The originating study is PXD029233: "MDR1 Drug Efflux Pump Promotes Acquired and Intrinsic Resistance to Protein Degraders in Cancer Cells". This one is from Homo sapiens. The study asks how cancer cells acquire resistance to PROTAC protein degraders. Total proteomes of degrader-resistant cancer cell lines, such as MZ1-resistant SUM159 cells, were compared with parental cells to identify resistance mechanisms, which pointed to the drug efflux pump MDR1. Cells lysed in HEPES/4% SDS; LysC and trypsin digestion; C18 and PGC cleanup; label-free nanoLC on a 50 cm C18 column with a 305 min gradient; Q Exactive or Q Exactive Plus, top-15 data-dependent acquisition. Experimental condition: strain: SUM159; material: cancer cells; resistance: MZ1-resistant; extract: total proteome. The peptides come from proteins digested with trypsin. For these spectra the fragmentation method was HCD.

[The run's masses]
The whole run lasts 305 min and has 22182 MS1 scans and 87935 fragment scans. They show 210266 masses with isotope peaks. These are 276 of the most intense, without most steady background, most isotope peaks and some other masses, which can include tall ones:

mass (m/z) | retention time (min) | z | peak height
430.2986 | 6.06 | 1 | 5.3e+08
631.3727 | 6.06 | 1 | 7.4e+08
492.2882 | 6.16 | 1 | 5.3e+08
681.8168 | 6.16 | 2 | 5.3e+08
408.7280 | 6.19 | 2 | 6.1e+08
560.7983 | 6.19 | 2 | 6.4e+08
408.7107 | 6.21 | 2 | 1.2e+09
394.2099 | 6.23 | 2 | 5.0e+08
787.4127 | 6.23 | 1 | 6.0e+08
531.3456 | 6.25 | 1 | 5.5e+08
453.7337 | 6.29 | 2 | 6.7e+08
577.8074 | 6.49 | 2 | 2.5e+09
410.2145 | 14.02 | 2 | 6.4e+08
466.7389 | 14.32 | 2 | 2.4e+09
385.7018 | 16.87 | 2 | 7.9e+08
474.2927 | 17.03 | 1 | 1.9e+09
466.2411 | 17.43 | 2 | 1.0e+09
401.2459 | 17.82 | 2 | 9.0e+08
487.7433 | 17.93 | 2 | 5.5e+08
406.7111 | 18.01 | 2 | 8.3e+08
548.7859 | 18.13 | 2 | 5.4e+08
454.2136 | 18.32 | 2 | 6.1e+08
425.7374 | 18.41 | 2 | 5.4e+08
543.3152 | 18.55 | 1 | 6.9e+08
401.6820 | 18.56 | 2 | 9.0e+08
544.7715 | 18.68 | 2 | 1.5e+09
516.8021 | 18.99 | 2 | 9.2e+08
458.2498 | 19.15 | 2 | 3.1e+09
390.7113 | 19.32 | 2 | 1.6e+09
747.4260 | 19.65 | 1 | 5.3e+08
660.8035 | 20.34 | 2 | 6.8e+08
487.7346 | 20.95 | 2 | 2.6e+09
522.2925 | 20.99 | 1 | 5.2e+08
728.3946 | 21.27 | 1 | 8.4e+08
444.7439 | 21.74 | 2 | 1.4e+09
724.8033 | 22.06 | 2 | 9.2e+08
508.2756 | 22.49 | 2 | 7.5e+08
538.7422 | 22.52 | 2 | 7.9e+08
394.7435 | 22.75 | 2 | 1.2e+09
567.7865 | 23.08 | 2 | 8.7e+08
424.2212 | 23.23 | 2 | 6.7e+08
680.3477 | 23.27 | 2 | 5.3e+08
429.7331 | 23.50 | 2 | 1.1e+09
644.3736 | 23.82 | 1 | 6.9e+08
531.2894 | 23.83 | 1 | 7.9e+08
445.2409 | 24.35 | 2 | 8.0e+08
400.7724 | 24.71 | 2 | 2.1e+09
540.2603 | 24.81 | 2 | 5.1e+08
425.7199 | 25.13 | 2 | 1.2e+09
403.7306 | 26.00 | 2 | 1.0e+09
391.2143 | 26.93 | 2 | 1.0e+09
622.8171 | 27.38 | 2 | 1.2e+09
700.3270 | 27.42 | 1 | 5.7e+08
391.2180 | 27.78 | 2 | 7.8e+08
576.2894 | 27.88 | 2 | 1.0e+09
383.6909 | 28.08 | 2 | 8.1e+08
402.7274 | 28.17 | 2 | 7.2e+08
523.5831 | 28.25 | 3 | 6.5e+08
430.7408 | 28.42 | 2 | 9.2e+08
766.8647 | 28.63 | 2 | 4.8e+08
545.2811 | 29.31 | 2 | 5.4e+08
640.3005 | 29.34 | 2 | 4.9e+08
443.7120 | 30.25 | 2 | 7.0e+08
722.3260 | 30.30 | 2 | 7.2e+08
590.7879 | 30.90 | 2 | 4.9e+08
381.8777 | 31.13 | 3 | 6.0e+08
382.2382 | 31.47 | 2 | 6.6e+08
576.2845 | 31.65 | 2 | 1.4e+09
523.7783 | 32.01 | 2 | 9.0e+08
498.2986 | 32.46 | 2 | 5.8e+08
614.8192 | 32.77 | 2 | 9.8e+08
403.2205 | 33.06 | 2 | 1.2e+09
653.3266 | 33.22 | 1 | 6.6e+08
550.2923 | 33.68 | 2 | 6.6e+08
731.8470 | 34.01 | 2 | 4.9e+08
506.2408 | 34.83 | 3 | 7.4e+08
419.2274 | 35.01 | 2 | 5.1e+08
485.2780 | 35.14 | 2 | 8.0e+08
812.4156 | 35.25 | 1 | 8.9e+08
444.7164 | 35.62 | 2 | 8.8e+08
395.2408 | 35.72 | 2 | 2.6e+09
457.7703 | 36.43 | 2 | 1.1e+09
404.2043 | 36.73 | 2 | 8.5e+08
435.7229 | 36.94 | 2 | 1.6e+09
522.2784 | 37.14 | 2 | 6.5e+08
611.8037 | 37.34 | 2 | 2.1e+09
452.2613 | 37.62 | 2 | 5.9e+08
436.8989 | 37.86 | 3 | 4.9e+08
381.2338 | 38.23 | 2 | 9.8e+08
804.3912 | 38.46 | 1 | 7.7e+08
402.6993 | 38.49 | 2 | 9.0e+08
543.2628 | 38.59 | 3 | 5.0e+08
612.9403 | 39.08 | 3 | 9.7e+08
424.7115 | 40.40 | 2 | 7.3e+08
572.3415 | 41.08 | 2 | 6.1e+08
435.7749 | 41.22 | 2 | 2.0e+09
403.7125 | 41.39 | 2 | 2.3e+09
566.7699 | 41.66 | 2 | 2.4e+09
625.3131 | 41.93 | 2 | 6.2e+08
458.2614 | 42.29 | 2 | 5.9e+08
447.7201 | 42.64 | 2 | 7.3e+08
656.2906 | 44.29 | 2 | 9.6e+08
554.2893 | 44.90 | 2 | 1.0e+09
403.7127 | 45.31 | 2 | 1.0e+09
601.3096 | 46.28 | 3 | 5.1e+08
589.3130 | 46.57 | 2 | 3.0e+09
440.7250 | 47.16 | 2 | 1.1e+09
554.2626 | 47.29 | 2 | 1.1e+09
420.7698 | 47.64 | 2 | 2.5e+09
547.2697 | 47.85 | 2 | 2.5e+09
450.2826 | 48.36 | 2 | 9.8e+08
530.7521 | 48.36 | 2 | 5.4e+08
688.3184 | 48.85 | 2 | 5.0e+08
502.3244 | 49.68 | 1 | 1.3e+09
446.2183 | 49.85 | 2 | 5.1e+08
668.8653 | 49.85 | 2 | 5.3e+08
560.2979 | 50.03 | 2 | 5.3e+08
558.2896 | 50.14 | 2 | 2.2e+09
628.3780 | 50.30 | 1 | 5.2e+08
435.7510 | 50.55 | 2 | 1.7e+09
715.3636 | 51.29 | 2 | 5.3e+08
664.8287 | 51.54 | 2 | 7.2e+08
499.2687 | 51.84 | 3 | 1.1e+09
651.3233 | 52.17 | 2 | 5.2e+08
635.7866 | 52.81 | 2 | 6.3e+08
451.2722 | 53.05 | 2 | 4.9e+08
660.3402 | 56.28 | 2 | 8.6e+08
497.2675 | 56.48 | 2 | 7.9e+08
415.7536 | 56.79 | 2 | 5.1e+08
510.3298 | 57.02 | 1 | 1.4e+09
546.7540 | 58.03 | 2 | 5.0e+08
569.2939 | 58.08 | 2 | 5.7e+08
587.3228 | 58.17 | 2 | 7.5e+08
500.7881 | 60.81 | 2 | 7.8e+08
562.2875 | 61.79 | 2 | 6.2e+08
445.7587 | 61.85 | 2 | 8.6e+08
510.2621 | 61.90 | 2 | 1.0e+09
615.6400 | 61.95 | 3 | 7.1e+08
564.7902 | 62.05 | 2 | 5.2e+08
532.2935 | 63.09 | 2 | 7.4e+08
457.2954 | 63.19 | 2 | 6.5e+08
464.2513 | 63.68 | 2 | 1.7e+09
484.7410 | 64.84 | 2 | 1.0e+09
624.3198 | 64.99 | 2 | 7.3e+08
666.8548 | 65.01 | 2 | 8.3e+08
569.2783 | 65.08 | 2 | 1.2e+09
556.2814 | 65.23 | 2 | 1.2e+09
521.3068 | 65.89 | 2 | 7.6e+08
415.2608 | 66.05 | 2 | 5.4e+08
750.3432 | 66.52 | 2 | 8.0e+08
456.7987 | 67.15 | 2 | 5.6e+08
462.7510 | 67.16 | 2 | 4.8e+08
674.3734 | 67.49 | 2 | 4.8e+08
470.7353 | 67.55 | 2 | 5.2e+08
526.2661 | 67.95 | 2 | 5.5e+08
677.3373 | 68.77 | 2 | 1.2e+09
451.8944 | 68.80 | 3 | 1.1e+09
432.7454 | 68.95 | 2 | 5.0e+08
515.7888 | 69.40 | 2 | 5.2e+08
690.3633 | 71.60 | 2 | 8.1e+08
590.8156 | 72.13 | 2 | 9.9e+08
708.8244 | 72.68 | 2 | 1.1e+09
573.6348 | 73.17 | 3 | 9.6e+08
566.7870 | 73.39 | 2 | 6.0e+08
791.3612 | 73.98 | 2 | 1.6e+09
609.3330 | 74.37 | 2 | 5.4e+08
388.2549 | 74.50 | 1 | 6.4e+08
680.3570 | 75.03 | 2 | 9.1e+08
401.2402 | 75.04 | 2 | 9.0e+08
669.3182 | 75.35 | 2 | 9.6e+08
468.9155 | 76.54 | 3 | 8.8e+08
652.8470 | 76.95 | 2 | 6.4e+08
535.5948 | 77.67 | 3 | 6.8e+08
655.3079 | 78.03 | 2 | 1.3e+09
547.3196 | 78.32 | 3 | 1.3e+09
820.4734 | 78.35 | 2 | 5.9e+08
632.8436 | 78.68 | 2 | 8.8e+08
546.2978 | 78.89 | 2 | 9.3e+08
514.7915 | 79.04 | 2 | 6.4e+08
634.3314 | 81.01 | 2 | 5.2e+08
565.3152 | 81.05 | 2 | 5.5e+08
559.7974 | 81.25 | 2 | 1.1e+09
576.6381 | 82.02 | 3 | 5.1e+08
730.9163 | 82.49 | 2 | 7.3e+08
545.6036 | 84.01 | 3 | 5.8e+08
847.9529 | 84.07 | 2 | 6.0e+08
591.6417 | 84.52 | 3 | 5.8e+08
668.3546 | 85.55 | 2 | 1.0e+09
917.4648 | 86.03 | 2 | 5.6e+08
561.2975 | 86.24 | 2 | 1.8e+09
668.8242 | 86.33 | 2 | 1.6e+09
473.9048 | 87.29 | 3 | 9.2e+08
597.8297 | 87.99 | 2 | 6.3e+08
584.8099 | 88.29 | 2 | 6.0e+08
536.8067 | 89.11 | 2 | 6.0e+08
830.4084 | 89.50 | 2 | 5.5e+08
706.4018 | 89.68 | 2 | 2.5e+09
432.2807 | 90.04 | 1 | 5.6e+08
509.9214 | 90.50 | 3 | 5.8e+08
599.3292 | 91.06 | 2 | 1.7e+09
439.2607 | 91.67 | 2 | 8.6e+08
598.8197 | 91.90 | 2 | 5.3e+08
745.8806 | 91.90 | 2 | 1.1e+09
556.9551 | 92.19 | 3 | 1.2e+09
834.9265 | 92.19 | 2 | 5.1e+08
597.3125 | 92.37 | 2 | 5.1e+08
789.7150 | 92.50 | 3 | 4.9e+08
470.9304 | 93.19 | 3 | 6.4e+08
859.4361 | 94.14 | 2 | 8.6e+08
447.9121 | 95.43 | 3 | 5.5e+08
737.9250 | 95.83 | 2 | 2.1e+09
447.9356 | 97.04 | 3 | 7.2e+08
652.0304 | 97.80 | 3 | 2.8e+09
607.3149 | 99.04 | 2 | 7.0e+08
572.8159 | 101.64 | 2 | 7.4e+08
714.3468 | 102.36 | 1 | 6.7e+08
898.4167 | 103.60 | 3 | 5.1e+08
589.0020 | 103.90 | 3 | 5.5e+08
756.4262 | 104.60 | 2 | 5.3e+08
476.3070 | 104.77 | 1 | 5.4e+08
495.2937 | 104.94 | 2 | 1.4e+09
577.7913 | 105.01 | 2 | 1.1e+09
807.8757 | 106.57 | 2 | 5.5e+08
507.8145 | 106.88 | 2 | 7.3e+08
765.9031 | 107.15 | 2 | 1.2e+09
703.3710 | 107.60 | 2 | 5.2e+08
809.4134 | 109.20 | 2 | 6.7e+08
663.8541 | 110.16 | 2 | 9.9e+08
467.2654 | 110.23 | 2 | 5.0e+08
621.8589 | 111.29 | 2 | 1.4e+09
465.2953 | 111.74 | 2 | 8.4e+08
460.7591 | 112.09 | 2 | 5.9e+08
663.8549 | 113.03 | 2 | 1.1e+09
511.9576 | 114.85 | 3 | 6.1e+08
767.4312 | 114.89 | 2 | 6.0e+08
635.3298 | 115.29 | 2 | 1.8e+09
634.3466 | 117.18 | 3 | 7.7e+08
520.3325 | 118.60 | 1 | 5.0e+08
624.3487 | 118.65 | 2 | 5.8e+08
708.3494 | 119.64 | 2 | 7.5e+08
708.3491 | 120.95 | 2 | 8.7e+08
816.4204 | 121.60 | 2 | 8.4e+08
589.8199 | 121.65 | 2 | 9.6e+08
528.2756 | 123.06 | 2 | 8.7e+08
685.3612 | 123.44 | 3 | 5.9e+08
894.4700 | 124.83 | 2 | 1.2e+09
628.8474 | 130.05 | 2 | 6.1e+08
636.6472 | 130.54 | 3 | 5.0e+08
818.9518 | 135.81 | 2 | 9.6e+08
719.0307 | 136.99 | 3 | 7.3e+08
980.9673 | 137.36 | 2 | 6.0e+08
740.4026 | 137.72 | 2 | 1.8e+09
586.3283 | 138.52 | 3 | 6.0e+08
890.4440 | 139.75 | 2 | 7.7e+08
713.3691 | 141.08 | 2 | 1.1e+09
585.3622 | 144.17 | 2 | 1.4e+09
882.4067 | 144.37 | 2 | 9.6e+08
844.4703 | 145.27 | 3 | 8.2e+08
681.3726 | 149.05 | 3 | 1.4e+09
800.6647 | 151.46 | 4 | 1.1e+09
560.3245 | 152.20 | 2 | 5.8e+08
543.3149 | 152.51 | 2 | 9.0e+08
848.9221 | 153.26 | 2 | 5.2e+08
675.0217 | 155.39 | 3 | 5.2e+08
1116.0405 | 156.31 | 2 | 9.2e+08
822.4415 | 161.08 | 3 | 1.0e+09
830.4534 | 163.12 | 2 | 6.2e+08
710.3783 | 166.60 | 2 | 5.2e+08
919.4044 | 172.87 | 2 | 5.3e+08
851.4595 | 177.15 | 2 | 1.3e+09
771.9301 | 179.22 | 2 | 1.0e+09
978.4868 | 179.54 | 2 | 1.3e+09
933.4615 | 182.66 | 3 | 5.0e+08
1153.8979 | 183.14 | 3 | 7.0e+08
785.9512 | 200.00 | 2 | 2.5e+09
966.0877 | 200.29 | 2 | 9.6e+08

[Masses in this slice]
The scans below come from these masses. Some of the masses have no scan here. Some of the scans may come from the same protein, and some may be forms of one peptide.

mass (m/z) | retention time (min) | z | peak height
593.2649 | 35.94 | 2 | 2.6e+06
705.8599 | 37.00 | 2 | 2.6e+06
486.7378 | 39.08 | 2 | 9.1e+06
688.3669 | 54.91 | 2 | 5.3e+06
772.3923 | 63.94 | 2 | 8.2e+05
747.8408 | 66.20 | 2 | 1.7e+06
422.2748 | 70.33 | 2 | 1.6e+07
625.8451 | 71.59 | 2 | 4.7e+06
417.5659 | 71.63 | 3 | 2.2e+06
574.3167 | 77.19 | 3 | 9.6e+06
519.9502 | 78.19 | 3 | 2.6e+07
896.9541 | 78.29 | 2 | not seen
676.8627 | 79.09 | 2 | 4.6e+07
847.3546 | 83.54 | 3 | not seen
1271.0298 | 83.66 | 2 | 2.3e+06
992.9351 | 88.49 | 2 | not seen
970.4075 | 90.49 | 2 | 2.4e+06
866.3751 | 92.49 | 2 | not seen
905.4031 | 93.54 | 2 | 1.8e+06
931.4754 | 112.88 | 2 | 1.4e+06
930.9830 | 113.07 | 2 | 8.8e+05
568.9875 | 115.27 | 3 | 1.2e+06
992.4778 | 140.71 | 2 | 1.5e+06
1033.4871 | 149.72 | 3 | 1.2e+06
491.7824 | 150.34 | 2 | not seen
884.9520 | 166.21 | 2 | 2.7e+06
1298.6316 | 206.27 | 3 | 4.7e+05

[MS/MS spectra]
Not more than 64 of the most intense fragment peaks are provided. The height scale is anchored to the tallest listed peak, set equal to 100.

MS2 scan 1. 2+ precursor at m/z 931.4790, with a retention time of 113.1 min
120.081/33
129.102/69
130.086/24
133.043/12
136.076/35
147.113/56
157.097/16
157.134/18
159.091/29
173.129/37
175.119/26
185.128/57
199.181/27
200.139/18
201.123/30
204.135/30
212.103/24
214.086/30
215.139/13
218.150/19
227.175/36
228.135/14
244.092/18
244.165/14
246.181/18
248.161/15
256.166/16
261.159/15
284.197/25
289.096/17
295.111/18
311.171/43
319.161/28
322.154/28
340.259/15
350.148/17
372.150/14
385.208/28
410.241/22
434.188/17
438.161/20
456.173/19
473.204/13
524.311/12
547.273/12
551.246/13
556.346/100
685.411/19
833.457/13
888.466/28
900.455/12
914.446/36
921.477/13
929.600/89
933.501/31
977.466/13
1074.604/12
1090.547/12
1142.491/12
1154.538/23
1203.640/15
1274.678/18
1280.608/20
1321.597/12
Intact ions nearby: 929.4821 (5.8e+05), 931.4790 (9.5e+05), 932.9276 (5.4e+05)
Labelled peaks: {"129.102": "y1-H2O", "130.086": "y1-NH3", "147.113": "y1", "244.092": "b2", "246.181": "y2", "372.150": "b3", "456.173": "b4-NH3", "473.204": "b4", "833.457": "y7", "921.477": "p-H2O^2", "1074.604": "y9", "1203.640": "y10", "1274.678": "y11"}
Likeliest peptide: QDQTLAELQNNM(+15.99)VLVK selected as M+2
Match confidence: 90%
Protein: Kinesin-like protein KIF20A (KIF20A, O95235)

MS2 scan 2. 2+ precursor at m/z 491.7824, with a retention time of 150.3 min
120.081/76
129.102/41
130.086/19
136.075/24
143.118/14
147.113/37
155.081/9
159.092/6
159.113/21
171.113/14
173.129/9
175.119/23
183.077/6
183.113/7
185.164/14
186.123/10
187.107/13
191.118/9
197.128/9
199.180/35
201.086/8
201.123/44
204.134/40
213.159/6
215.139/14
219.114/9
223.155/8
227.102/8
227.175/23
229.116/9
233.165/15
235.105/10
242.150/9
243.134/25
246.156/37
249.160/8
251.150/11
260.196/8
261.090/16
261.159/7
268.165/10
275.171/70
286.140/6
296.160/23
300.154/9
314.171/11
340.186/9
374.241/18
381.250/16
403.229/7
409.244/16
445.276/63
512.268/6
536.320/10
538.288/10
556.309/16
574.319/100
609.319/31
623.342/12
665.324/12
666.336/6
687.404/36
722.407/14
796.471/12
Labelled peaks: {"129.102": "y1-H2O", "130.086": "y1-NH3", "143.118": "internal-AV-CO", "147.113": "y1", "155.081": "a2", "171.113": "internal-AV", "183.077": "b2", "186.123": "y2-H2O", "187.107": "y2-NH3", "199.180": "internal-LL-CO", "201.086": "internal-EA", "204.134": "y2", "215.139": "internal-LE-CO", "227.175": "internal-LL", "242.150": "internal-AVA", "243.134": "internal-LE", "268.165": "a3", "275.171": "y3", "296.160": "b3", "300.154": "internal-EAV", "314.171": "internal-LEA", "374.241": "y4", "381.250": "a4", "409.244": "b4", "445.276": "y5", "538.288": "b5", "556.309": "y6-H2O", "574.319": "y6", "609.319": "b6", "687.404": "y7"}
Likeliest peptide: (-17.03)-QALLEAVAGK
Match confidence: 99%
Protein: Trafficking protein particle complex subunit 12 (TRAPPC12, Q8WVT3)

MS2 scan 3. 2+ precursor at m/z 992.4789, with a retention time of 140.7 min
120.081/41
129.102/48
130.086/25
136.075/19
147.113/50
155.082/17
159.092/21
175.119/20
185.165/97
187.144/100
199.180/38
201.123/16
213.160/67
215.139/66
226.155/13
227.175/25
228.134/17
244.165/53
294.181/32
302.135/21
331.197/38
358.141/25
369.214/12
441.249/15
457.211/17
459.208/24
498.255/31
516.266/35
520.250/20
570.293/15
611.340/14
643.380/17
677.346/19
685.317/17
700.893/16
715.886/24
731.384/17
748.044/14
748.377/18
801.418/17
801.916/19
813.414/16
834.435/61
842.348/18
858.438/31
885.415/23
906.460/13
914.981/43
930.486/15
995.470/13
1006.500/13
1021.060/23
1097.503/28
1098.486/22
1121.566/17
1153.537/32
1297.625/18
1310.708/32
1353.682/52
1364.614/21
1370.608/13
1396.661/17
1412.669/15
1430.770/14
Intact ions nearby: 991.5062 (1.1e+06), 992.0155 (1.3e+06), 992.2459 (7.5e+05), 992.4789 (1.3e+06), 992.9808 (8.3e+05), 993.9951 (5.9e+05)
Labelled peaks: {"120.081": "imm F", "129.102": "y1-H2O", "130.086": "y1-NH3", "147.113": "y1", "187.144": "a2", "215.139": "b2", "294.181": "y2", "441.249": "y3", "459.208": "b4", "570.293": "y4", "685.317": "y5", "813.414": "y6", "885.415": "y14^2", "1153.537": "b10-H2O", "1396.661": "b12-H2O", "1412.669": "y11"}
Likeliest peptide: TIEDLDENQLKDEFFK
Match confidence: 99%
Protein: Damage-control phosphatase ARMT1 (ARMT1, Q9H993)

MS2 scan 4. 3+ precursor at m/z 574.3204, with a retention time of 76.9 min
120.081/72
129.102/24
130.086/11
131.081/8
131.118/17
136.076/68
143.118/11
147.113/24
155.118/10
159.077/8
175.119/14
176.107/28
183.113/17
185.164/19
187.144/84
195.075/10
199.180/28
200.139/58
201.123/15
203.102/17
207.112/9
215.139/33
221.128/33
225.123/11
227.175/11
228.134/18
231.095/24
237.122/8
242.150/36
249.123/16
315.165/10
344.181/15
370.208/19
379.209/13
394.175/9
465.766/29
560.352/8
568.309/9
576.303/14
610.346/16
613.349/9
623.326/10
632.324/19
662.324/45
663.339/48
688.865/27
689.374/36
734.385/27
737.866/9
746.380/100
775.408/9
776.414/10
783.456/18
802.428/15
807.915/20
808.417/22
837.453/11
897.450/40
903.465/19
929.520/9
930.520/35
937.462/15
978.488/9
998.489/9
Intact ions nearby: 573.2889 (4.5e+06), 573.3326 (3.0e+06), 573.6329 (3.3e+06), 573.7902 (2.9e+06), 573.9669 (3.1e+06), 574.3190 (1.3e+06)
Labelled peaks: {"129.102": "y1-H2O", "130.086": "y1-NH3", "136.076": "imm Y", "147.113": "y1", "199.180": "a2", "200.139": "y3-NH3^2", "227.175": "b2", "560.352": "y5", "610.346": "y11^2", "837.453": "y7"}
Likeliest peptide: LLQM(+15.99)PSVVNYSGLRK
Match confidence: 90%
Protein: Inverted formin-2 (INF2, Q27J81)
Further peaks fit a co-eluting peptide: LQQLPADFGR/2 at m/z 572.81, with y1 175.119, b2 242.150, b3 370.208, y3 379.209, y6 662.324, y7 775.408, y8 903.465

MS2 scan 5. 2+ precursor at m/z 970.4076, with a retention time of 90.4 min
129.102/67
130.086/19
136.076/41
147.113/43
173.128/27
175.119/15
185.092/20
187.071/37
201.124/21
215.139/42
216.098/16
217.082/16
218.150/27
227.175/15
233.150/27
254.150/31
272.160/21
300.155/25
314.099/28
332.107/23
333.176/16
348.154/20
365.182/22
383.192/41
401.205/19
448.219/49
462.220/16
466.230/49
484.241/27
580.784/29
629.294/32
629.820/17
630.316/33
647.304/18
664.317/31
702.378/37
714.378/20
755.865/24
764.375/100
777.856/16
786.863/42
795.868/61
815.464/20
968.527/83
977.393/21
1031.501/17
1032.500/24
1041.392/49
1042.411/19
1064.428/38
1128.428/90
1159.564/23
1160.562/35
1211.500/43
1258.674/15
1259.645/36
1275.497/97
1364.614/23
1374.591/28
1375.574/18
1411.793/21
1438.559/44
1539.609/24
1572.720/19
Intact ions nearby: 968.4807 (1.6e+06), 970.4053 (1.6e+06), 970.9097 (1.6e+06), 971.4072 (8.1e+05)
Labelled peaks: {"129.102": "y1-H2O", "130.086": "y1-NH3", "136.076": "imm Y", "147.113": "y1", "187.071": "b2", "201.124": "y2-NH3", "218.150": "y2", "272.160": "a3", "300.155": "b3", "333.176": "y3", "383.192": "b4-H2O", "401.205": "b4", "462.220": "y4", "484.241": "b5-H2O", "647.304": "b6-H2O", "977.393": "y9-CH4SO", "1041.392": "y9", "1064.428": "y10-CH4SO", "1128.428": "y10", "1211.500": "y11-CH4SO", "1275.497": "y11", "1438.559": "y12", "1539.609": "y13"}
Likeliest peptide: EGITTYFSGNC(+57.02)TM(+15.99)EDAK
Match confidence: 99%
Protein: Dipeptidyl peptidase 3 (DPP3, Q9NY33)

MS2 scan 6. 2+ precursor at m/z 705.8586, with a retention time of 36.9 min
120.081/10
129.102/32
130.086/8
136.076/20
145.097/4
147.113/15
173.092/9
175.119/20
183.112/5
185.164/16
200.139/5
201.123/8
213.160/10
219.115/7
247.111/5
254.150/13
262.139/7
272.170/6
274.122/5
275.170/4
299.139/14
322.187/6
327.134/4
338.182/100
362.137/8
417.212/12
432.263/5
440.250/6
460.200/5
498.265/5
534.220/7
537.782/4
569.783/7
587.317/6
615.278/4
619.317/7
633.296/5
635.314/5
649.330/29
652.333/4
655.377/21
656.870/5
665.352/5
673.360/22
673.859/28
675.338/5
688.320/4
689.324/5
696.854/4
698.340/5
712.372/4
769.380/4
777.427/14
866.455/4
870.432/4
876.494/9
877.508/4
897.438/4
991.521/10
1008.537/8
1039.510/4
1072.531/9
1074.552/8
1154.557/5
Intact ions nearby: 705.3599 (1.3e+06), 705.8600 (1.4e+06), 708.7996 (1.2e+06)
Labelled peaks: {"136.076": "imm Y", "145.097": "a2", "173.092": "b2", "175.119": "y1", "183.112": "internal-TV-H2O", "201.123": "internal-TV", "219.115": "internal-VM(+15.99)-CO", "247.111": "internal-VM(+15.99)", "254.150": "b3-H2O", "338.182": "y2", "362.137": "internal-VM(+15.99)D", "440.250": "internal-DVKP", "534.220": "b5", "537.782": "y9-CH4SO^2", "569.783": "y9^2", "587.317": "y10-CH4SO^2", "615.278": "b6-H2O", "619.317": "y10^2", "633.296": "b6", "649.330": "y5", "673.360": "p-CH4SO^2", "673.859": "p-CH4SO^2 isotope", "777.427": "y6", "876.494": "y7", "991.521": "y8", "1008.537": "b10-CH4SO", "1072.531": "b10", "1074.552": "y9-CH4SO"}
Likeliest peptide: ATVM(+15.99)DVKPVDYR selected as M+1
Match confidence: 90%
Protein: Replication protein A 70 kDa DNA-binding subunit (RPA1, P27694)
Further peaks fit a co-eluting peptide: LRGDAAAGPGPGAGAGAAAEPEPR/3 at m/z 706.03, with y2 272.170, y4 498.265, b8 712.372, y7 769.380, y9 897.438

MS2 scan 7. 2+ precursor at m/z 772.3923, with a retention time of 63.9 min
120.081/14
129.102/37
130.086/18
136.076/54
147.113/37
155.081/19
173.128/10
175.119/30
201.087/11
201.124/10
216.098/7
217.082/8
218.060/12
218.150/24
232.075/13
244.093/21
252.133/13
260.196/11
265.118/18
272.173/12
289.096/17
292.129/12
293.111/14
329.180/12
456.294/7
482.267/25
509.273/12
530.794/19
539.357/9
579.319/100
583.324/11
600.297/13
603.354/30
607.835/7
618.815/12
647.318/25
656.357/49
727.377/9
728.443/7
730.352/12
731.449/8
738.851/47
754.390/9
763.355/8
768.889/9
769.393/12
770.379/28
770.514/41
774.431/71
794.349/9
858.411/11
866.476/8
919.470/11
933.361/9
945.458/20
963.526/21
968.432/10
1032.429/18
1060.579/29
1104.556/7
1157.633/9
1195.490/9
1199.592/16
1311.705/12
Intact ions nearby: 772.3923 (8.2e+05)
Labelled peaks: {"175.119": "y1", "232.075": "b2", "252.133": "internal-PGP", "456.294": "y4", "482.267": "y9^2", "530.794": "y10^2", "579.319": "y11^2", "607.835": "y12^2", "656.357": "y13^2", "866.476": "y8", "963.526": "y9", "1060.579": "y10", "1157.633": "y11", "1311.705": "y13"}
Likeliest peptide: AC(+57.02)PGPPPPSPEPLAR selected as M+1
Match confidence: 99%
Protein: Bcl-2-like protein 12 (BCL2L12, Q9HB09)

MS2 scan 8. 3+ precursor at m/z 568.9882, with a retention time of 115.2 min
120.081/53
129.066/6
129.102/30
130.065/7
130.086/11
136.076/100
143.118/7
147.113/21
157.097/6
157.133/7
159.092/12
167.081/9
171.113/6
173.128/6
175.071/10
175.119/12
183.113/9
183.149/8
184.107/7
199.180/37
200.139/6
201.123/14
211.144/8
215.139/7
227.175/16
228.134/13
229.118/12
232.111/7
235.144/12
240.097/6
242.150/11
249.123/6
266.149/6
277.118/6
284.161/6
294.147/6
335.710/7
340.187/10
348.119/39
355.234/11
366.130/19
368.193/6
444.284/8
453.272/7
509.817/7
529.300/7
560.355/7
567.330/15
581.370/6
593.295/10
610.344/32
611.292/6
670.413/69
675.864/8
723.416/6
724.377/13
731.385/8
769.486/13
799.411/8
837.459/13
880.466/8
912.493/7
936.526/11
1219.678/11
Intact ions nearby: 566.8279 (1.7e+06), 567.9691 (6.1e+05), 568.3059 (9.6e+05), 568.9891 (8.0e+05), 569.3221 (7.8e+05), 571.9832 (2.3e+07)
Against scan 4, this peptide measures about 16.00 Da lighter. The peaks in common include scan 4's b2, y1, y5, y7 and y11^2.
Labelled peaks: {"129.102": "y1-H2O", "130.086": "y1-NH3", "136.076": "imm Y", "147.113": "y1", "199.180": "a2", "200.139": "y3-NH3^2", "227.175": "b2", "266.149": "internal-PSV-H2O", "284.161": "internal-PSV", "355.234": "b3", "560.355": "y5", "610.344": "y11^2", "675.864": "y12^2", "723.416": "y6", "731.385": "y13-NH3^2", "837.459": "y7", "936.526": "y8", "1219.678": "y11"}
Likeliest peptide: LLQMPSVVNYSGLRK
Match confidence: 99%
Protein: Inverted formin-2 (INF2, Q27J81)

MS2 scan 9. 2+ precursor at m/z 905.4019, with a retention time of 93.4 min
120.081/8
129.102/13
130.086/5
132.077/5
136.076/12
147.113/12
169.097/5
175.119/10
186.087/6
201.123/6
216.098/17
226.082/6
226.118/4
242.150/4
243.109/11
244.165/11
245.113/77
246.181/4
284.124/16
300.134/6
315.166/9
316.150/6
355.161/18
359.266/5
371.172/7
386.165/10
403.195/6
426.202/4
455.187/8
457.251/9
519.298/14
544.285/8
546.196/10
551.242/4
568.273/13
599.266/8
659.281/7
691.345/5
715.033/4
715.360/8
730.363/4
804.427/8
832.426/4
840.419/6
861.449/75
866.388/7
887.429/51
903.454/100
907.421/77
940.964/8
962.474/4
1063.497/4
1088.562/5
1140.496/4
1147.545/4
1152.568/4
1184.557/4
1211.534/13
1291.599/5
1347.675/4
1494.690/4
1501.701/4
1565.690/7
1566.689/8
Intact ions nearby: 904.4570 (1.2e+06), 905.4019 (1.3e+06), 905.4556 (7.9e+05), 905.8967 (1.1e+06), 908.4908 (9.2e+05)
Labelled peaks: {"136.076": "imm Y", "169.097": "b2-NH3", "245.113": "y2", "316.150": "y3", "599.266": "y6", "1140.496": "b9", "1211.534": "b10", "1565.690": "b14", "1566.689": "b14 isotope"}
Likeliest peptide: KGC(+57.02)YWAM(+15.99)VQAPADAPE
Match confidence: 90%
Protein: Antigen peptide transporter 1 (TAP1, Q03518)

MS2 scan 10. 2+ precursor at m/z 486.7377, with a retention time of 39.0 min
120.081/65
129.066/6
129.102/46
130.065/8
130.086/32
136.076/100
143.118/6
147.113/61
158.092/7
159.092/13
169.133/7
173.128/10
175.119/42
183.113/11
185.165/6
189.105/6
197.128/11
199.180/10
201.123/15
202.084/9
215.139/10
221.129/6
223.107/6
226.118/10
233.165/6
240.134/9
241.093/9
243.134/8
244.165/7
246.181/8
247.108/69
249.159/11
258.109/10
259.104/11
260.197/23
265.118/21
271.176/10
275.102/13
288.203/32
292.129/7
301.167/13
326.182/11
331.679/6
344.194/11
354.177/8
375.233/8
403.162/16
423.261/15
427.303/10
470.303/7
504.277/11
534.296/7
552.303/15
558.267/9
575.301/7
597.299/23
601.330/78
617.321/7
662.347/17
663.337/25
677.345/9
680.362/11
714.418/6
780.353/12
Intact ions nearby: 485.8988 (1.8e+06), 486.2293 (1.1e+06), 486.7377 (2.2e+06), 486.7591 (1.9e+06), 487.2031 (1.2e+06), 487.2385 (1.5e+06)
Labelled peaks: {"129.102": "y1-H2O", "130.086": "y1-NH3", "136.076": "imm Y", "147.113": "y1", "260.197": "y2", "265.118": "a2", "275.102": "b2-H2O", "331.679": "y5-H2O^2", "403.162": "b3-H2O", "423.261": "y3", "534.296": "y4-H2O", "552.303": "y4", "662.347": "y5-H2O", "663.337": "y5-NH3", "680.362": "y5"}
Likeliest peptide: EYQEYLK
Match confidence: 99%
Protein: RNA guanine-N7 methyltransferase activating subunit (RAMAC, Q9BTL3) (or a close relative)

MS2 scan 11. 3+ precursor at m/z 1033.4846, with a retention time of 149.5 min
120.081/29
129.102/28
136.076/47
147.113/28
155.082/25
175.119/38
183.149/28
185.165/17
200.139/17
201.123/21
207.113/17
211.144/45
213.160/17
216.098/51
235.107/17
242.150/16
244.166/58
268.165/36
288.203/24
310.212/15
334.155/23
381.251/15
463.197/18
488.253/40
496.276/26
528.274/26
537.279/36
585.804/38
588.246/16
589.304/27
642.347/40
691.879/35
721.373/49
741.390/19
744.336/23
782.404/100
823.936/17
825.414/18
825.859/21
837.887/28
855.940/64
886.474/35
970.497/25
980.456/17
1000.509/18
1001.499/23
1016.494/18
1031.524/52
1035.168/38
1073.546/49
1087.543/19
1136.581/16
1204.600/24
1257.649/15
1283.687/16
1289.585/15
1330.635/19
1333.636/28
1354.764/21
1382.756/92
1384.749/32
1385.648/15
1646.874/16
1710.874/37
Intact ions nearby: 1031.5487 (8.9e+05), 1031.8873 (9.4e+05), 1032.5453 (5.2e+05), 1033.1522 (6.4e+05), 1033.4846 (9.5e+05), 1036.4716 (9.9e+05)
Labelled peaks: {"120.081": "imm F", "129.102": "y1-H2O", "136.076": "imm Y", "147.113": "y1", "207.113": "a2", "235.107": "b2", "588.246": "b11^2", "741.390": "y7", "744.336": "b14^2", "825.859": "b15^2", "970.497": "y9", "1204.600": "y11", "1333.636": "y12"}
Likeliest peptide: AYAANSHQGQM(+15.99)LAQYIESFTQGSIEAHK selected as M+2
Match confidence: 85%
Close rivals: anything else (prob. 15%)
Protein: Dipeptidyl peptidase 3 (DPP3, Q9NY33)

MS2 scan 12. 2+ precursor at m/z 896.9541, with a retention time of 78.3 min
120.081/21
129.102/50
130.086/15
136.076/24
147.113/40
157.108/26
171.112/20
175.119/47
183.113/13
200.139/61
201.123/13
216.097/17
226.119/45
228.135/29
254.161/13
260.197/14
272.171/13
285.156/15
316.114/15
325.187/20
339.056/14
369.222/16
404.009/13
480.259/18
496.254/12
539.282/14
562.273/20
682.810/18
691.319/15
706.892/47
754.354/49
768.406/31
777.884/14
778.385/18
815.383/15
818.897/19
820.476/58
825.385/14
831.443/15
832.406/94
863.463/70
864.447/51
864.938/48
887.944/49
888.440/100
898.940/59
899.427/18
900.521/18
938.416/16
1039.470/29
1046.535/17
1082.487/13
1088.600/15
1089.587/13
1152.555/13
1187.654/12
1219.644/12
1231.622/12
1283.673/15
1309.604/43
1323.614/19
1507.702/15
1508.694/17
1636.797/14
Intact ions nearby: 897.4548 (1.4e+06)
Labelled peaks: {"157.108": "y1-H2O", "175.119": "y1", "254.161": "b2", "480.259": "b4", "562.273": "y4", "691.319": "y5", "818.897": "y14^2", "887.944": "p-H2O^2", "888.440": "p-NH3^2", "1231.622": "b11", "1636.797": "y14"}
Likeliest peptide: RPPESPPIVEEWNSR
Match confidence: 90%
Protein: RNA guanine-N7 methyltransferase activating subunit (RAMAC, Q9BTL3) (or a close relative)

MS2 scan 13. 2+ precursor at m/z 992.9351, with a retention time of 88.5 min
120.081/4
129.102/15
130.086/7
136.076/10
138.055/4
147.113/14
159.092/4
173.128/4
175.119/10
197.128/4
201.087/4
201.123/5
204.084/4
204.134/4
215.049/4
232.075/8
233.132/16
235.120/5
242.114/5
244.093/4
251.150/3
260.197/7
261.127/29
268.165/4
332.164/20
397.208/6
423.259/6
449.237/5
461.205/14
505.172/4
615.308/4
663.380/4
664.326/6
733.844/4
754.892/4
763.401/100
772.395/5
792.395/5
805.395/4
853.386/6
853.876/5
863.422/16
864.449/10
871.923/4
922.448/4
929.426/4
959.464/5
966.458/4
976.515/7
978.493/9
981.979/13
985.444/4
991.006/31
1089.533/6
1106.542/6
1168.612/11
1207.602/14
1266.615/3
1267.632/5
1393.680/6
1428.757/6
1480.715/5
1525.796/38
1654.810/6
Labelled peaks: {"129.102": "y1-H2O", "130.086": "y1-NH3", "136.076": "imm Y", "147.113": "y1", "159.092": "imm W", "204.084": "a2", "232.075": "b2", "260.197": "y2", "423.259": "y3", "505.172": "b5", "763.401": "y6", "864.449": "y7", "978.493": "y8", "1089.533": "y9-NH3", "1106.542": "y9", "1207.602": "y10", "1393.680": "y11", "1480.715": "y12"}
Likeliest peptide: AC(+57.02)TGDSWTQNTPNEYIK
Match confidence: 99%
Protein: Microtubule cross-linking factor 2 (MTCL2, O94964)

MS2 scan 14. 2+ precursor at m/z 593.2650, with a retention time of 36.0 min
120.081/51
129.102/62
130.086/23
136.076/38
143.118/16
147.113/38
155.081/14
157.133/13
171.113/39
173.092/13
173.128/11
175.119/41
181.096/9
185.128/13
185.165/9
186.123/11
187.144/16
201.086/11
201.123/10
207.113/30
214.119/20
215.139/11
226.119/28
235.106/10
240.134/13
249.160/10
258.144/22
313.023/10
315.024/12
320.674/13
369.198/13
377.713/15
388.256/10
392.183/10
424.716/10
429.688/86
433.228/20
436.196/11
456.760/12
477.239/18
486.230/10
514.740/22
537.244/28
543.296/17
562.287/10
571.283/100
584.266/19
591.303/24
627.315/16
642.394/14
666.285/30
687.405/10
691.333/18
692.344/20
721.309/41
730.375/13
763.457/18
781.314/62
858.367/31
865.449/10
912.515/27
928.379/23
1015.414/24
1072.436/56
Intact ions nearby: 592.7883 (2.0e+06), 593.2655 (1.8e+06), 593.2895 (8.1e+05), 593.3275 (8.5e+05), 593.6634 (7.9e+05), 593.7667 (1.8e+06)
Labelled peaks: {"120.081": "imm F", "143.118": "a2", "171.113": "b2", "175.119": "y1", "240.134": "b3-H2O", "258.144": "b3", "436.196": "y3", "537.244": "y4", "666.285": "y5", "781.314": "y6", "928.379": "y7", "1015.414": "y8", "1072.436": "y9"}
Likeliest peptide: IGSFDETC(+57.02)TR
Match confidence: 99%
Protein: 3-phosphoinositide-dependent protein kinase 1 (PDPK1, O15530) (or a close relative)

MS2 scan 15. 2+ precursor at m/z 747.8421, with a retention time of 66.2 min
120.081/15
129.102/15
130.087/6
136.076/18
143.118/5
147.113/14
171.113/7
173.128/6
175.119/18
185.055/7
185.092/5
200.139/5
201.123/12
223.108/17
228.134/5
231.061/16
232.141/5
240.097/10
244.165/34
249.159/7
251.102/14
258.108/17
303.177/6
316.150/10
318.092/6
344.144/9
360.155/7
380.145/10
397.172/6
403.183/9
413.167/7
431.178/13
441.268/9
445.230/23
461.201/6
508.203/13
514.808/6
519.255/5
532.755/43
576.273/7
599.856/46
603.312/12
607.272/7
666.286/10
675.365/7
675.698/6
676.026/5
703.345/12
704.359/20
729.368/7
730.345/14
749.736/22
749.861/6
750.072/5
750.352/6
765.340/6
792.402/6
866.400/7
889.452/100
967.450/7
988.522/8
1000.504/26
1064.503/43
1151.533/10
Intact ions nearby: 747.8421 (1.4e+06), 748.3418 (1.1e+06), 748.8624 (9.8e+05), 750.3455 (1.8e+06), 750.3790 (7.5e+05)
Labelled peaks: {"175.119": "y1", "231.061": "b2", "240.097": "internal-EGA-H2O", "258.108": "internal-EGA", "303.177": "y3", "316.150": "a3", "344.144": "b3", "403.183": "a4", "413.167": "b4-H2O", "431.178": "b4", "519.255": "y5", "532.755": "y10^2", "576.273": "y11^2", "666.286": "y6", "866.400": "y8", "967.450": "y9", "1000.504": "y10-CH4SO", "1064.503": "y10", "1151.533": "y11"}
Likeliest peptide: N(+0.98)DLSPTTVM(+15.99)SEGAR
Match confidence: 98%
Protein: Flavin reductase (NADPH) (BLVRB, P30043)

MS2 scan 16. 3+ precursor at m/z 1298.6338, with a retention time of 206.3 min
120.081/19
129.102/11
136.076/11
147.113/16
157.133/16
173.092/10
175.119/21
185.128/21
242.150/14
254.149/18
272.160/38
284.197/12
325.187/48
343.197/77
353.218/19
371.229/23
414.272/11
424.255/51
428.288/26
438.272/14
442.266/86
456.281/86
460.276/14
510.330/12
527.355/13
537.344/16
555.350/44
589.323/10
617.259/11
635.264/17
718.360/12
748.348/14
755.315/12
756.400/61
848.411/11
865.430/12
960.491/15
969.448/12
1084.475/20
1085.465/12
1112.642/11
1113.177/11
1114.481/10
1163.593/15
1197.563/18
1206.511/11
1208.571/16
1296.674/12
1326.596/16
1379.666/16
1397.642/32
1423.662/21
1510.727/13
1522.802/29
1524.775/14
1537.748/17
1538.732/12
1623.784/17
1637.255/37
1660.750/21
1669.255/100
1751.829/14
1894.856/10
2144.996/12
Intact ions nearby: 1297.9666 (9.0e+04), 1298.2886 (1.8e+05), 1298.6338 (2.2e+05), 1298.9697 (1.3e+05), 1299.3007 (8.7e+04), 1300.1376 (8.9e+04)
Labelled peaks: {"120.081": "imm F", "129.102": "y1-H2O", "147.113": "y1", "157.133": "a2", "185.128": "b2", "254.149": "b3-H2O", "272.160": "b3", "284.197": "internal-ALV", "325.187": "b4-H2O", "343.197": "b4", "371.229": "y3-H2O", "428.288": "a5", "438.272": "b5-H2O", "442.266": "y4-H2O", "456.281": "b5", "460.276": "y4", "527.355": "a6", "537.344": "b6-H2O", "555.350": "b6", "589.323": "y5", "718.360": "y6", "848.411": "y7-NH3", "865.430": "y7", "1163.593": "y10", "1379.666": "y12", "1537.748": "y14", "1637.255": "y29-CH4SO^2", "1660.750": "y29-NH3^2", "1669.255": "y29^2"}
Likeliest peptide: AISALVPQGGPVLC(+57.02)RDEM(+15.99)EEWSASEANLFEEALEK selected as M+2
Match confidence: 85%
Close rivals: anything else (prob. 15%)
Protein: Metastasis-associated protein MTA1 (MTA1, Q13330)

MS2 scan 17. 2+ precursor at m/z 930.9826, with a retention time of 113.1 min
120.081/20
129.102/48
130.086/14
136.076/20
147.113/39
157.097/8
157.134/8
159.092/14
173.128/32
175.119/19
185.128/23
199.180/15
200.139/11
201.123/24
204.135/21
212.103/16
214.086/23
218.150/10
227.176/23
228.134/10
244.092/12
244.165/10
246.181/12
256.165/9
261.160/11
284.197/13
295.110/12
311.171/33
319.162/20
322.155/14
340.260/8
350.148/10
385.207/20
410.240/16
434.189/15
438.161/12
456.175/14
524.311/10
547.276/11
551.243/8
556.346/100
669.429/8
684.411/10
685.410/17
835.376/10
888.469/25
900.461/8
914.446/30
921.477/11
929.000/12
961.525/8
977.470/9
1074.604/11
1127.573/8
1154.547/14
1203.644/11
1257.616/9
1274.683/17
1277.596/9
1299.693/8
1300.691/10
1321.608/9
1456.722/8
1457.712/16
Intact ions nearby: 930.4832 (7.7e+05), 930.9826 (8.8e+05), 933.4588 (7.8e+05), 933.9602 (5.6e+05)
Labelled peaks: {"129.102": "y1-H2O", "130.086": "y1-NH3", "147.113": "y1", "244.092": "b2", "246.181": "y2", "456.175": "b4-NH3", "921.477": "p-H2O^2", "961.525": "y8", "1074.604": "y9", "1203.644": "y10", "1274.683": "y11"}
Likeliest peptide: QDQTLAELQNNM(+15.99)VLVK selected as M+1
Match confidence: 90%
Protein: Kinesin-like protein KIF20A (KIF20A, O95235)

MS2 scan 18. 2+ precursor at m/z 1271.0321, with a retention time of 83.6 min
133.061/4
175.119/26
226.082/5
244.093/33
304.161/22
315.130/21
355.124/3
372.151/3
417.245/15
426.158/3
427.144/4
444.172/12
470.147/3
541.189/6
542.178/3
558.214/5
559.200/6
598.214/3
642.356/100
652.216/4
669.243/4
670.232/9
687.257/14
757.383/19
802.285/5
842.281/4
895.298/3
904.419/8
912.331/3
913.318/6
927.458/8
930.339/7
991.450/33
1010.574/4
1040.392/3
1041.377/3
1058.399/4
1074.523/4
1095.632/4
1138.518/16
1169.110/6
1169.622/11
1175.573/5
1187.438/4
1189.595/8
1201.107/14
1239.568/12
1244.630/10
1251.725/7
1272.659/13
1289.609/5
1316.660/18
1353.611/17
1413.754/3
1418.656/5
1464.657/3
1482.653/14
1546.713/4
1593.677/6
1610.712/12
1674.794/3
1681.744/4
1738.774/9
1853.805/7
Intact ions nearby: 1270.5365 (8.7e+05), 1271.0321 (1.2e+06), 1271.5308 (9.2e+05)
Labelled peaks: {"175.119": "y1", "226.082": "b2-H2O", "244.093": "b2", "304.161": "y2", "315.130": "b3", "372.151": "internal-QEN", "417.245": "y3", "426.158": "b4-H2O", "427.144": "b4-NH3", "444.172": "b4", "541.189": "b5-NH3", "558.214": "b5", "642.356": "y5", "669.243": "b6-H2O", "670.232": "b6-NH3", "687.257": "b6", "757.383": "y6", "802.285": "b7", "842.281": "b8-NH3", "904.419": "y7", "912.331": "b9-H2O", "913.318": "b9-NH3", "927.458": "y8-CH4SO", "930.339": "b9", "991.450": "y8", "1040.392": "b10-H2O", "1041.377": "b10-NH3", "1058.399": "b10", "1074.523": "y9-CH4SO", "1138.518": "y9", "1175.573": "y10-CH4SO", "1187.438": "b11", "1239.568": "y10", "1289.609": "y11-CH4SO", "1353.611": "y11", "1418.656": "y12-CH4SO", "1482.653": "y12", "1546.713": "y13-CH4SO", "1593.677": "y13-NH3", "1610.712": "y13", "1681.744": "y14", "1738.774": "y15", "1853.805": "y16"}
Likeliest peptide: DQAENEDGAQENTFSM(+15.99)DPQLER selected as M+1
Match confidence: 98%
Protein: Dynamin-2 (DNM2, P50570)

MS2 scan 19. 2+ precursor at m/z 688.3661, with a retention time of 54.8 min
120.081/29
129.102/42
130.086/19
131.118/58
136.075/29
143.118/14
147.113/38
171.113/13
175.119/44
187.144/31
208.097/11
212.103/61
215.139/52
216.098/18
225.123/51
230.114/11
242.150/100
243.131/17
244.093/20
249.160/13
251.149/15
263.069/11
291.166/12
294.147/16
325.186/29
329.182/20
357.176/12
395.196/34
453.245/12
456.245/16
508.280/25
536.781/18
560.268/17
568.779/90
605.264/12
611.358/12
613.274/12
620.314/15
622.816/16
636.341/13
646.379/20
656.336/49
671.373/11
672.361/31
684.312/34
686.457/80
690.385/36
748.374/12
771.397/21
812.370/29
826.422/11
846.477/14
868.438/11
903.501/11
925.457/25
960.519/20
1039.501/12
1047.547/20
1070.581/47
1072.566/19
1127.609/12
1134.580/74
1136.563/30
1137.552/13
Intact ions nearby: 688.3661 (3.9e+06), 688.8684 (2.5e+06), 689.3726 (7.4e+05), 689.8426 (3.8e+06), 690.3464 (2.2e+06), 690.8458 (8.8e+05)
Labelled peaks: {"129.102": "y1-H2O", "130.086": "y1-NH3", "147.113": "y1", "212.103": "internal-GGP", "225.123": "b2-NH3", "242.150": "b2", "294.147": "y2", "325.186": "internal-GGPL", "329.182": "b3", "395.196": "y3", "508.280": "y4", "622.816": "y12-H2O^2", "636.341": "y5", "846.477": "y7", "903.501": "y8", "960.519": "y9", "1047.547": "y10", "1070.581": "y11-CH4SO", "1134.580": "y11"}
Likeliest peptide: IQSSGGPLQITM(+15.99)K
Match confidence: 99%
Protein: Phosphopantothenate--cysteine ligase (PPCS, Q9HAB8)

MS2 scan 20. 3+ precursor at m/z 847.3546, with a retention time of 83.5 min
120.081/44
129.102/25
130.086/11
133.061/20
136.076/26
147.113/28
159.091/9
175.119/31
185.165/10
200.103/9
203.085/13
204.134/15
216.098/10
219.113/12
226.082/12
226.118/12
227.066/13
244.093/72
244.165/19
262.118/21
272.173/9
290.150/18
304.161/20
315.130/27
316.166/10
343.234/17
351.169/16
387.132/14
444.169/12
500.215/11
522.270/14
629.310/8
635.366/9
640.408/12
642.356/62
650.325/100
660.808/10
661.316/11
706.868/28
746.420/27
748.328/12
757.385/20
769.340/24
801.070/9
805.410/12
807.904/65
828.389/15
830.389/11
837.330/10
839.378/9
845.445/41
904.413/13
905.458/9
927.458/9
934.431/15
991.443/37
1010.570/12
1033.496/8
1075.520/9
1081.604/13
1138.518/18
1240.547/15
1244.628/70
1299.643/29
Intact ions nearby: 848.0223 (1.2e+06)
Labelled peaks: {"120.081": "imm F", "175.119": "y1", "216.098": "a2", "226.082": "b2-H2O", "227.066": "b2-NH3", "244.093": "b2", "304.161": "y2", "315.130": "b3", "444.169": "b4", "642.356": "y5", "757.385": "y6", "904.413": "y7", "991.443": "y8", "1138.518": "y9"}
Likeliest peptide: DQAENEDGAQENTFSM(+15.99)DPQLER
Match confidence: 90%
Protein: Dynamin-2 (DNM2, P50570)

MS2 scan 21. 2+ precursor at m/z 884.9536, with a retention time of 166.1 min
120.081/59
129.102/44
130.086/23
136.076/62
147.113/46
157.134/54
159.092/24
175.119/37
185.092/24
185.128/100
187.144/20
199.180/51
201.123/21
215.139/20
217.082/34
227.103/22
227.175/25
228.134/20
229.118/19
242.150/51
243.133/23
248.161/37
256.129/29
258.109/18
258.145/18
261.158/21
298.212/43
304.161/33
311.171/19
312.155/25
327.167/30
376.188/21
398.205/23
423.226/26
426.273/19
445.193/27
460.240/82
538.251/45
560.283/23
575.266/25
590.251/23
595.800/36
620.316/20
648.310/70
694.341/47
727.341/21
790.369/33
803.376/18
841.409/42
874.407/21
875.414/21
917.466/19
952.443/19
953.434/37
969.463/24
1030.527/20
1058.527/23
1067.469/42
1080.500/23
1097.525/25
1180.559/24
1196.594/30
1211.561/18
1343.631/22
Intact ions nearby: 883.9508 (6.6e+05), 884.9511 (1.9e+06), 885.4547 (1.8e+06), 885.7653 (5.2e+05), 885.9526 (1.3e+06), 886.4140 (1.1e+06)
Labelled peaks: {"120.081": "imm F", "129.102": "y1-H2O", "130.086": "y1-NH3", "147.113": "y1", "157.134": "a2", "185.128": "b2", "258.145": "y2-H2O", "298.212": "b3", "423.226": "y3", "426.273": "b4", "538.251": "y4", "694.341": "y6", "727.341": "y12-H2O^2", "841.409": "y7", "952.443": "y8-NH3", "969.463": "y8", "1058.527": "b9-NH3", "1080.500": "y9-NH3", "1097.525": "y9", "1196.594": "y10", "1343.631": "y11"}
Likeliest peptide: ALLQM(+15.99)VQQFGVDFEK
Match confidence: 99%
Protein: Dynamin-2 (DNM2, P50570)

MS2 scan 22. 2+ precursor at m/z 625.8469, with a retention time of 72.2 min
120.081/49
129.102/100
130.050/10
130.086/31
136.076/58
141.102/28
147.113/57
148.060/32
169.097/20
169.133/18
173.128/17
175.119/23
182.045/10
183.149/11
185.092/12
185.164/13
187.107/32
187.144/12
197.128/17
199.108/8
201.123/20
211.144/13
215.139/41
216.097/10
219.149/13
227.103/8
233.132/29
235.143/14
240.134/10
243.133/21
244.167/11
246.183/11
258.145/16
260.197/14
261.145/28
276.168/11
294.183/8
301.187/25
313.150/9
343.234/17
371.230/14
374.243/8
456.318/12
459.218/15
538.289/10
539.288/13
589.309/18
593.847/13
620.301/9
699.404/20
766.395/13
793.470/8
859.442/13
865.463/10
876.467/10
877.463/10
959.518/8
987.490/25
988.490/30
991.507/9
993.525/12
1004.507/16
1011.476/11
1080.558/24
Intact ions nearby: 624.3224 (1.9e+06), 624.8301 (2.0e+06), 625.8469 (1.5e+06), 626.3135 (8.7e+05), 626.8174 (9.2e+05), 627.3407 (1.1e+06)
Labelled peaks: {"129.102": "y1-H2O", "130.086": "y1-NH3", "136.076": "imm Y", "147.113": "y1", "260.197": "y2", "374.243": "y3", "593.847": "p-CH4SO^2", "699.404": "y6", "859.442": "b7-H2O", "877.463": "b7", "959.518": "y8", "991.507": "b8"}
Likeliest peptide: KYM(+15.99)LPLDNLK
Match confidence: 99%
Protein: Dynamin-2 (DNM2, P50570) (or a close relative)

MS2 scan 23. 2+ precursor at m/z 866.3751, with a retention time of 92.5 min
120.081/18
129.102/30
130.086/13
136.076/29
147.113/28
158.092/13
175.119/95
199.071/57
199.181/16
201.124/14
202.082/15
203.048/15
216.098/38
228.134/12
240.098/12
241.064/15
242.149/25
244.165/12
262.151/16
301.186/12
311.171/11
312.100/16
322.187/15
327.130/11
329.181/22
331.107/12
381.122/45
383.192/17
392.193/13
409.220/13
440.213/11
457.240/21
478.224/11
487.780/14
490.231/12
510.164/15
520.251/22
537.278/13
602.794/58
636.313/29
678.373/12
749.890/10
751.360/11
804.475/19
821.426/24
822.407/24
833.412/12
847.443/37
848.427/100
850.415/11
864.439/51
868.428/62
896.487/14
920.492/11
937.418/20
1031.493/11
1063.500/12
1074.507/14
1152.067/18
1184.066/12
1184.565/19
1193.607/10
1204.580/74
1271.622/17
Labelled peaks: {"158.092": "y1-NH3", "175.119": "y1", "241.064": "b2", "262.151": "y2", "312.100": "b3", "381.122": "b4-H2O", "383.192": "internal-PGLD", "478.224": "y4", "510.164": "b5-H2O", "602.794": "y12^2", "751.360": "y7", "937.418": "y9", "1204.580": "y12"}
Likeliest peptide: C(+39.99)PASEPGLDATTASESR
Match confidence: 75%
Close rivals: anything else (prob. 25%)
Protein: Inverted formin-2 (INF2, Q27J81), if the peptide is right

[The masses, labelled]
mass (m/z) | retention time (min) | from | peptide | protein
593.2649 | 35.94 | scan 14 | IGSFDETC(+57.02)TR | PDPK1 (or a close relative)
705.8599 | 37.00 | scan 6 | ATVM(+15.99)DVKPVDYR selected as M+1 | RPA1
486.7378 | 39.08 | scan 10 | EYQEYLK | RAMAC (or a close relative)
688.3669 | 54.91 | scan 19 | IQSSGGPLQITM(+15.99)K | PPCS
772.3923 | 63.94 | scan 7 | AC(+57.02)PGPPPPSPEPLAR selected as M+1 | BCL2L12
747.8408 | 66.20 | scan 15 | N(+0.98)DLSPTTVM(+15.99)SEGAR | BLVRB
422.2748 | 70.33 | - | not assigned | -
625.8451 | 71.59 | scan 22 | KYM(+15.99)LPLDNLK | DNM2 (or a close relative)
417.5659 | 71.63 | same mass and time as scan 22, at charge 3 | KYM(+15.99)LPLDNLK | DNM2 (or a close relative)
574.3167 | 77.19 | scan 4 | LLQM(+15.99)PSVVNYSGLRK | INF2
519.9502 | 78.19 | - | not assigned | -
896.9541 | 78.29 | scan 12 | RPPESPPIVEEWNSR | RAMAC (or a close relative)
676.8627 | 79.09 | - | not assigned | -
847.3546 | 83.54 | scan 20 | DQAENEDGAQENTFSM(+15.99)DPQLER | DNM2
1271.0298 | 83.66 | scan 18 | DQAENEDGAQENTFSM(+15.99)DPQLER selected as M+1 | DNM2
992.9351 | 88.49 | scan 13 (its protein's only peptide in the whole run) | AC(+57.02)TGDSWTQNTPNEYIK | MTCL2 (rests on one peptide)
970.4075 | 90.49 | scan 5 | EGITTYFSGNC(+57.02)TM(+15.99)EDAK | DPP3
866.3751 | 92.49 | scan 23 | C(+39.99)PASEPGLDATTASESR (uncertain) | INF2, if the peptide is right
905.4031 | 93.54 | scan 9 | KGC(+57.02)YWAM(+15.99)VQAPADAPE | TAP1
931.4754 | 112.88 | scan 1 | QDQTLAELQNNM(+15.99)VLVK selected as M+2 | KIF20A
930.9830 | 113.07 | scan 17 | QDQTLAELQNNM(+15.99)VLVK selected as M+1 | KIF20A
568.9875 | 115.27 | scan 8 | LLQMPSVVNYSGLRK | INF2
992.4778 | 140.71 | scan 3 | TIEDLDENQLKDEFFK | ARMT1
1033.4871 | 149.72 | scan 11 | AYAANSHQGQM(+15.99)LAQYIESFTQGSIEAHK selected as M+2 | DPP3
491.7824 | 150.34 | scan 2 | (-17.03)-QALLEAVAGK | TRAPPC12
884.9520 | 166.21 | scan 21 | ALLQM(+15.99)VQQFGVDFEK | DNM2
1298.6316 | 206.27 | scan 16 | AISALVPQGGPVLC(+57.02)RDEM(+15.99)EEWSASEANLFEEALEK selected as M+2 | MTA1

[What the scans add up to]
- Scans 5 and 11: 2 peptides of Dipeptidyl peptidase 3 (DPP3, Q9NY33). These scans cover residues 166-182 and 267-294 of its 737 residues.
- Scans 10 and 12: 2 peptides of RNA guanine-N7 methyltransferase activating subunit (RAMAC, Q9BTL3). These scans cover residues 25-46 of its 118 residues. Each could also come from a close relative.
- Scans 18, 20, 21 and 22: 3 peptides of Dynamin-2 (DNM2, P50570). These scans cover residues 328-342, 562-571 and 630-651 of its 870 residues. 1 of the peptides could also come from a close relative.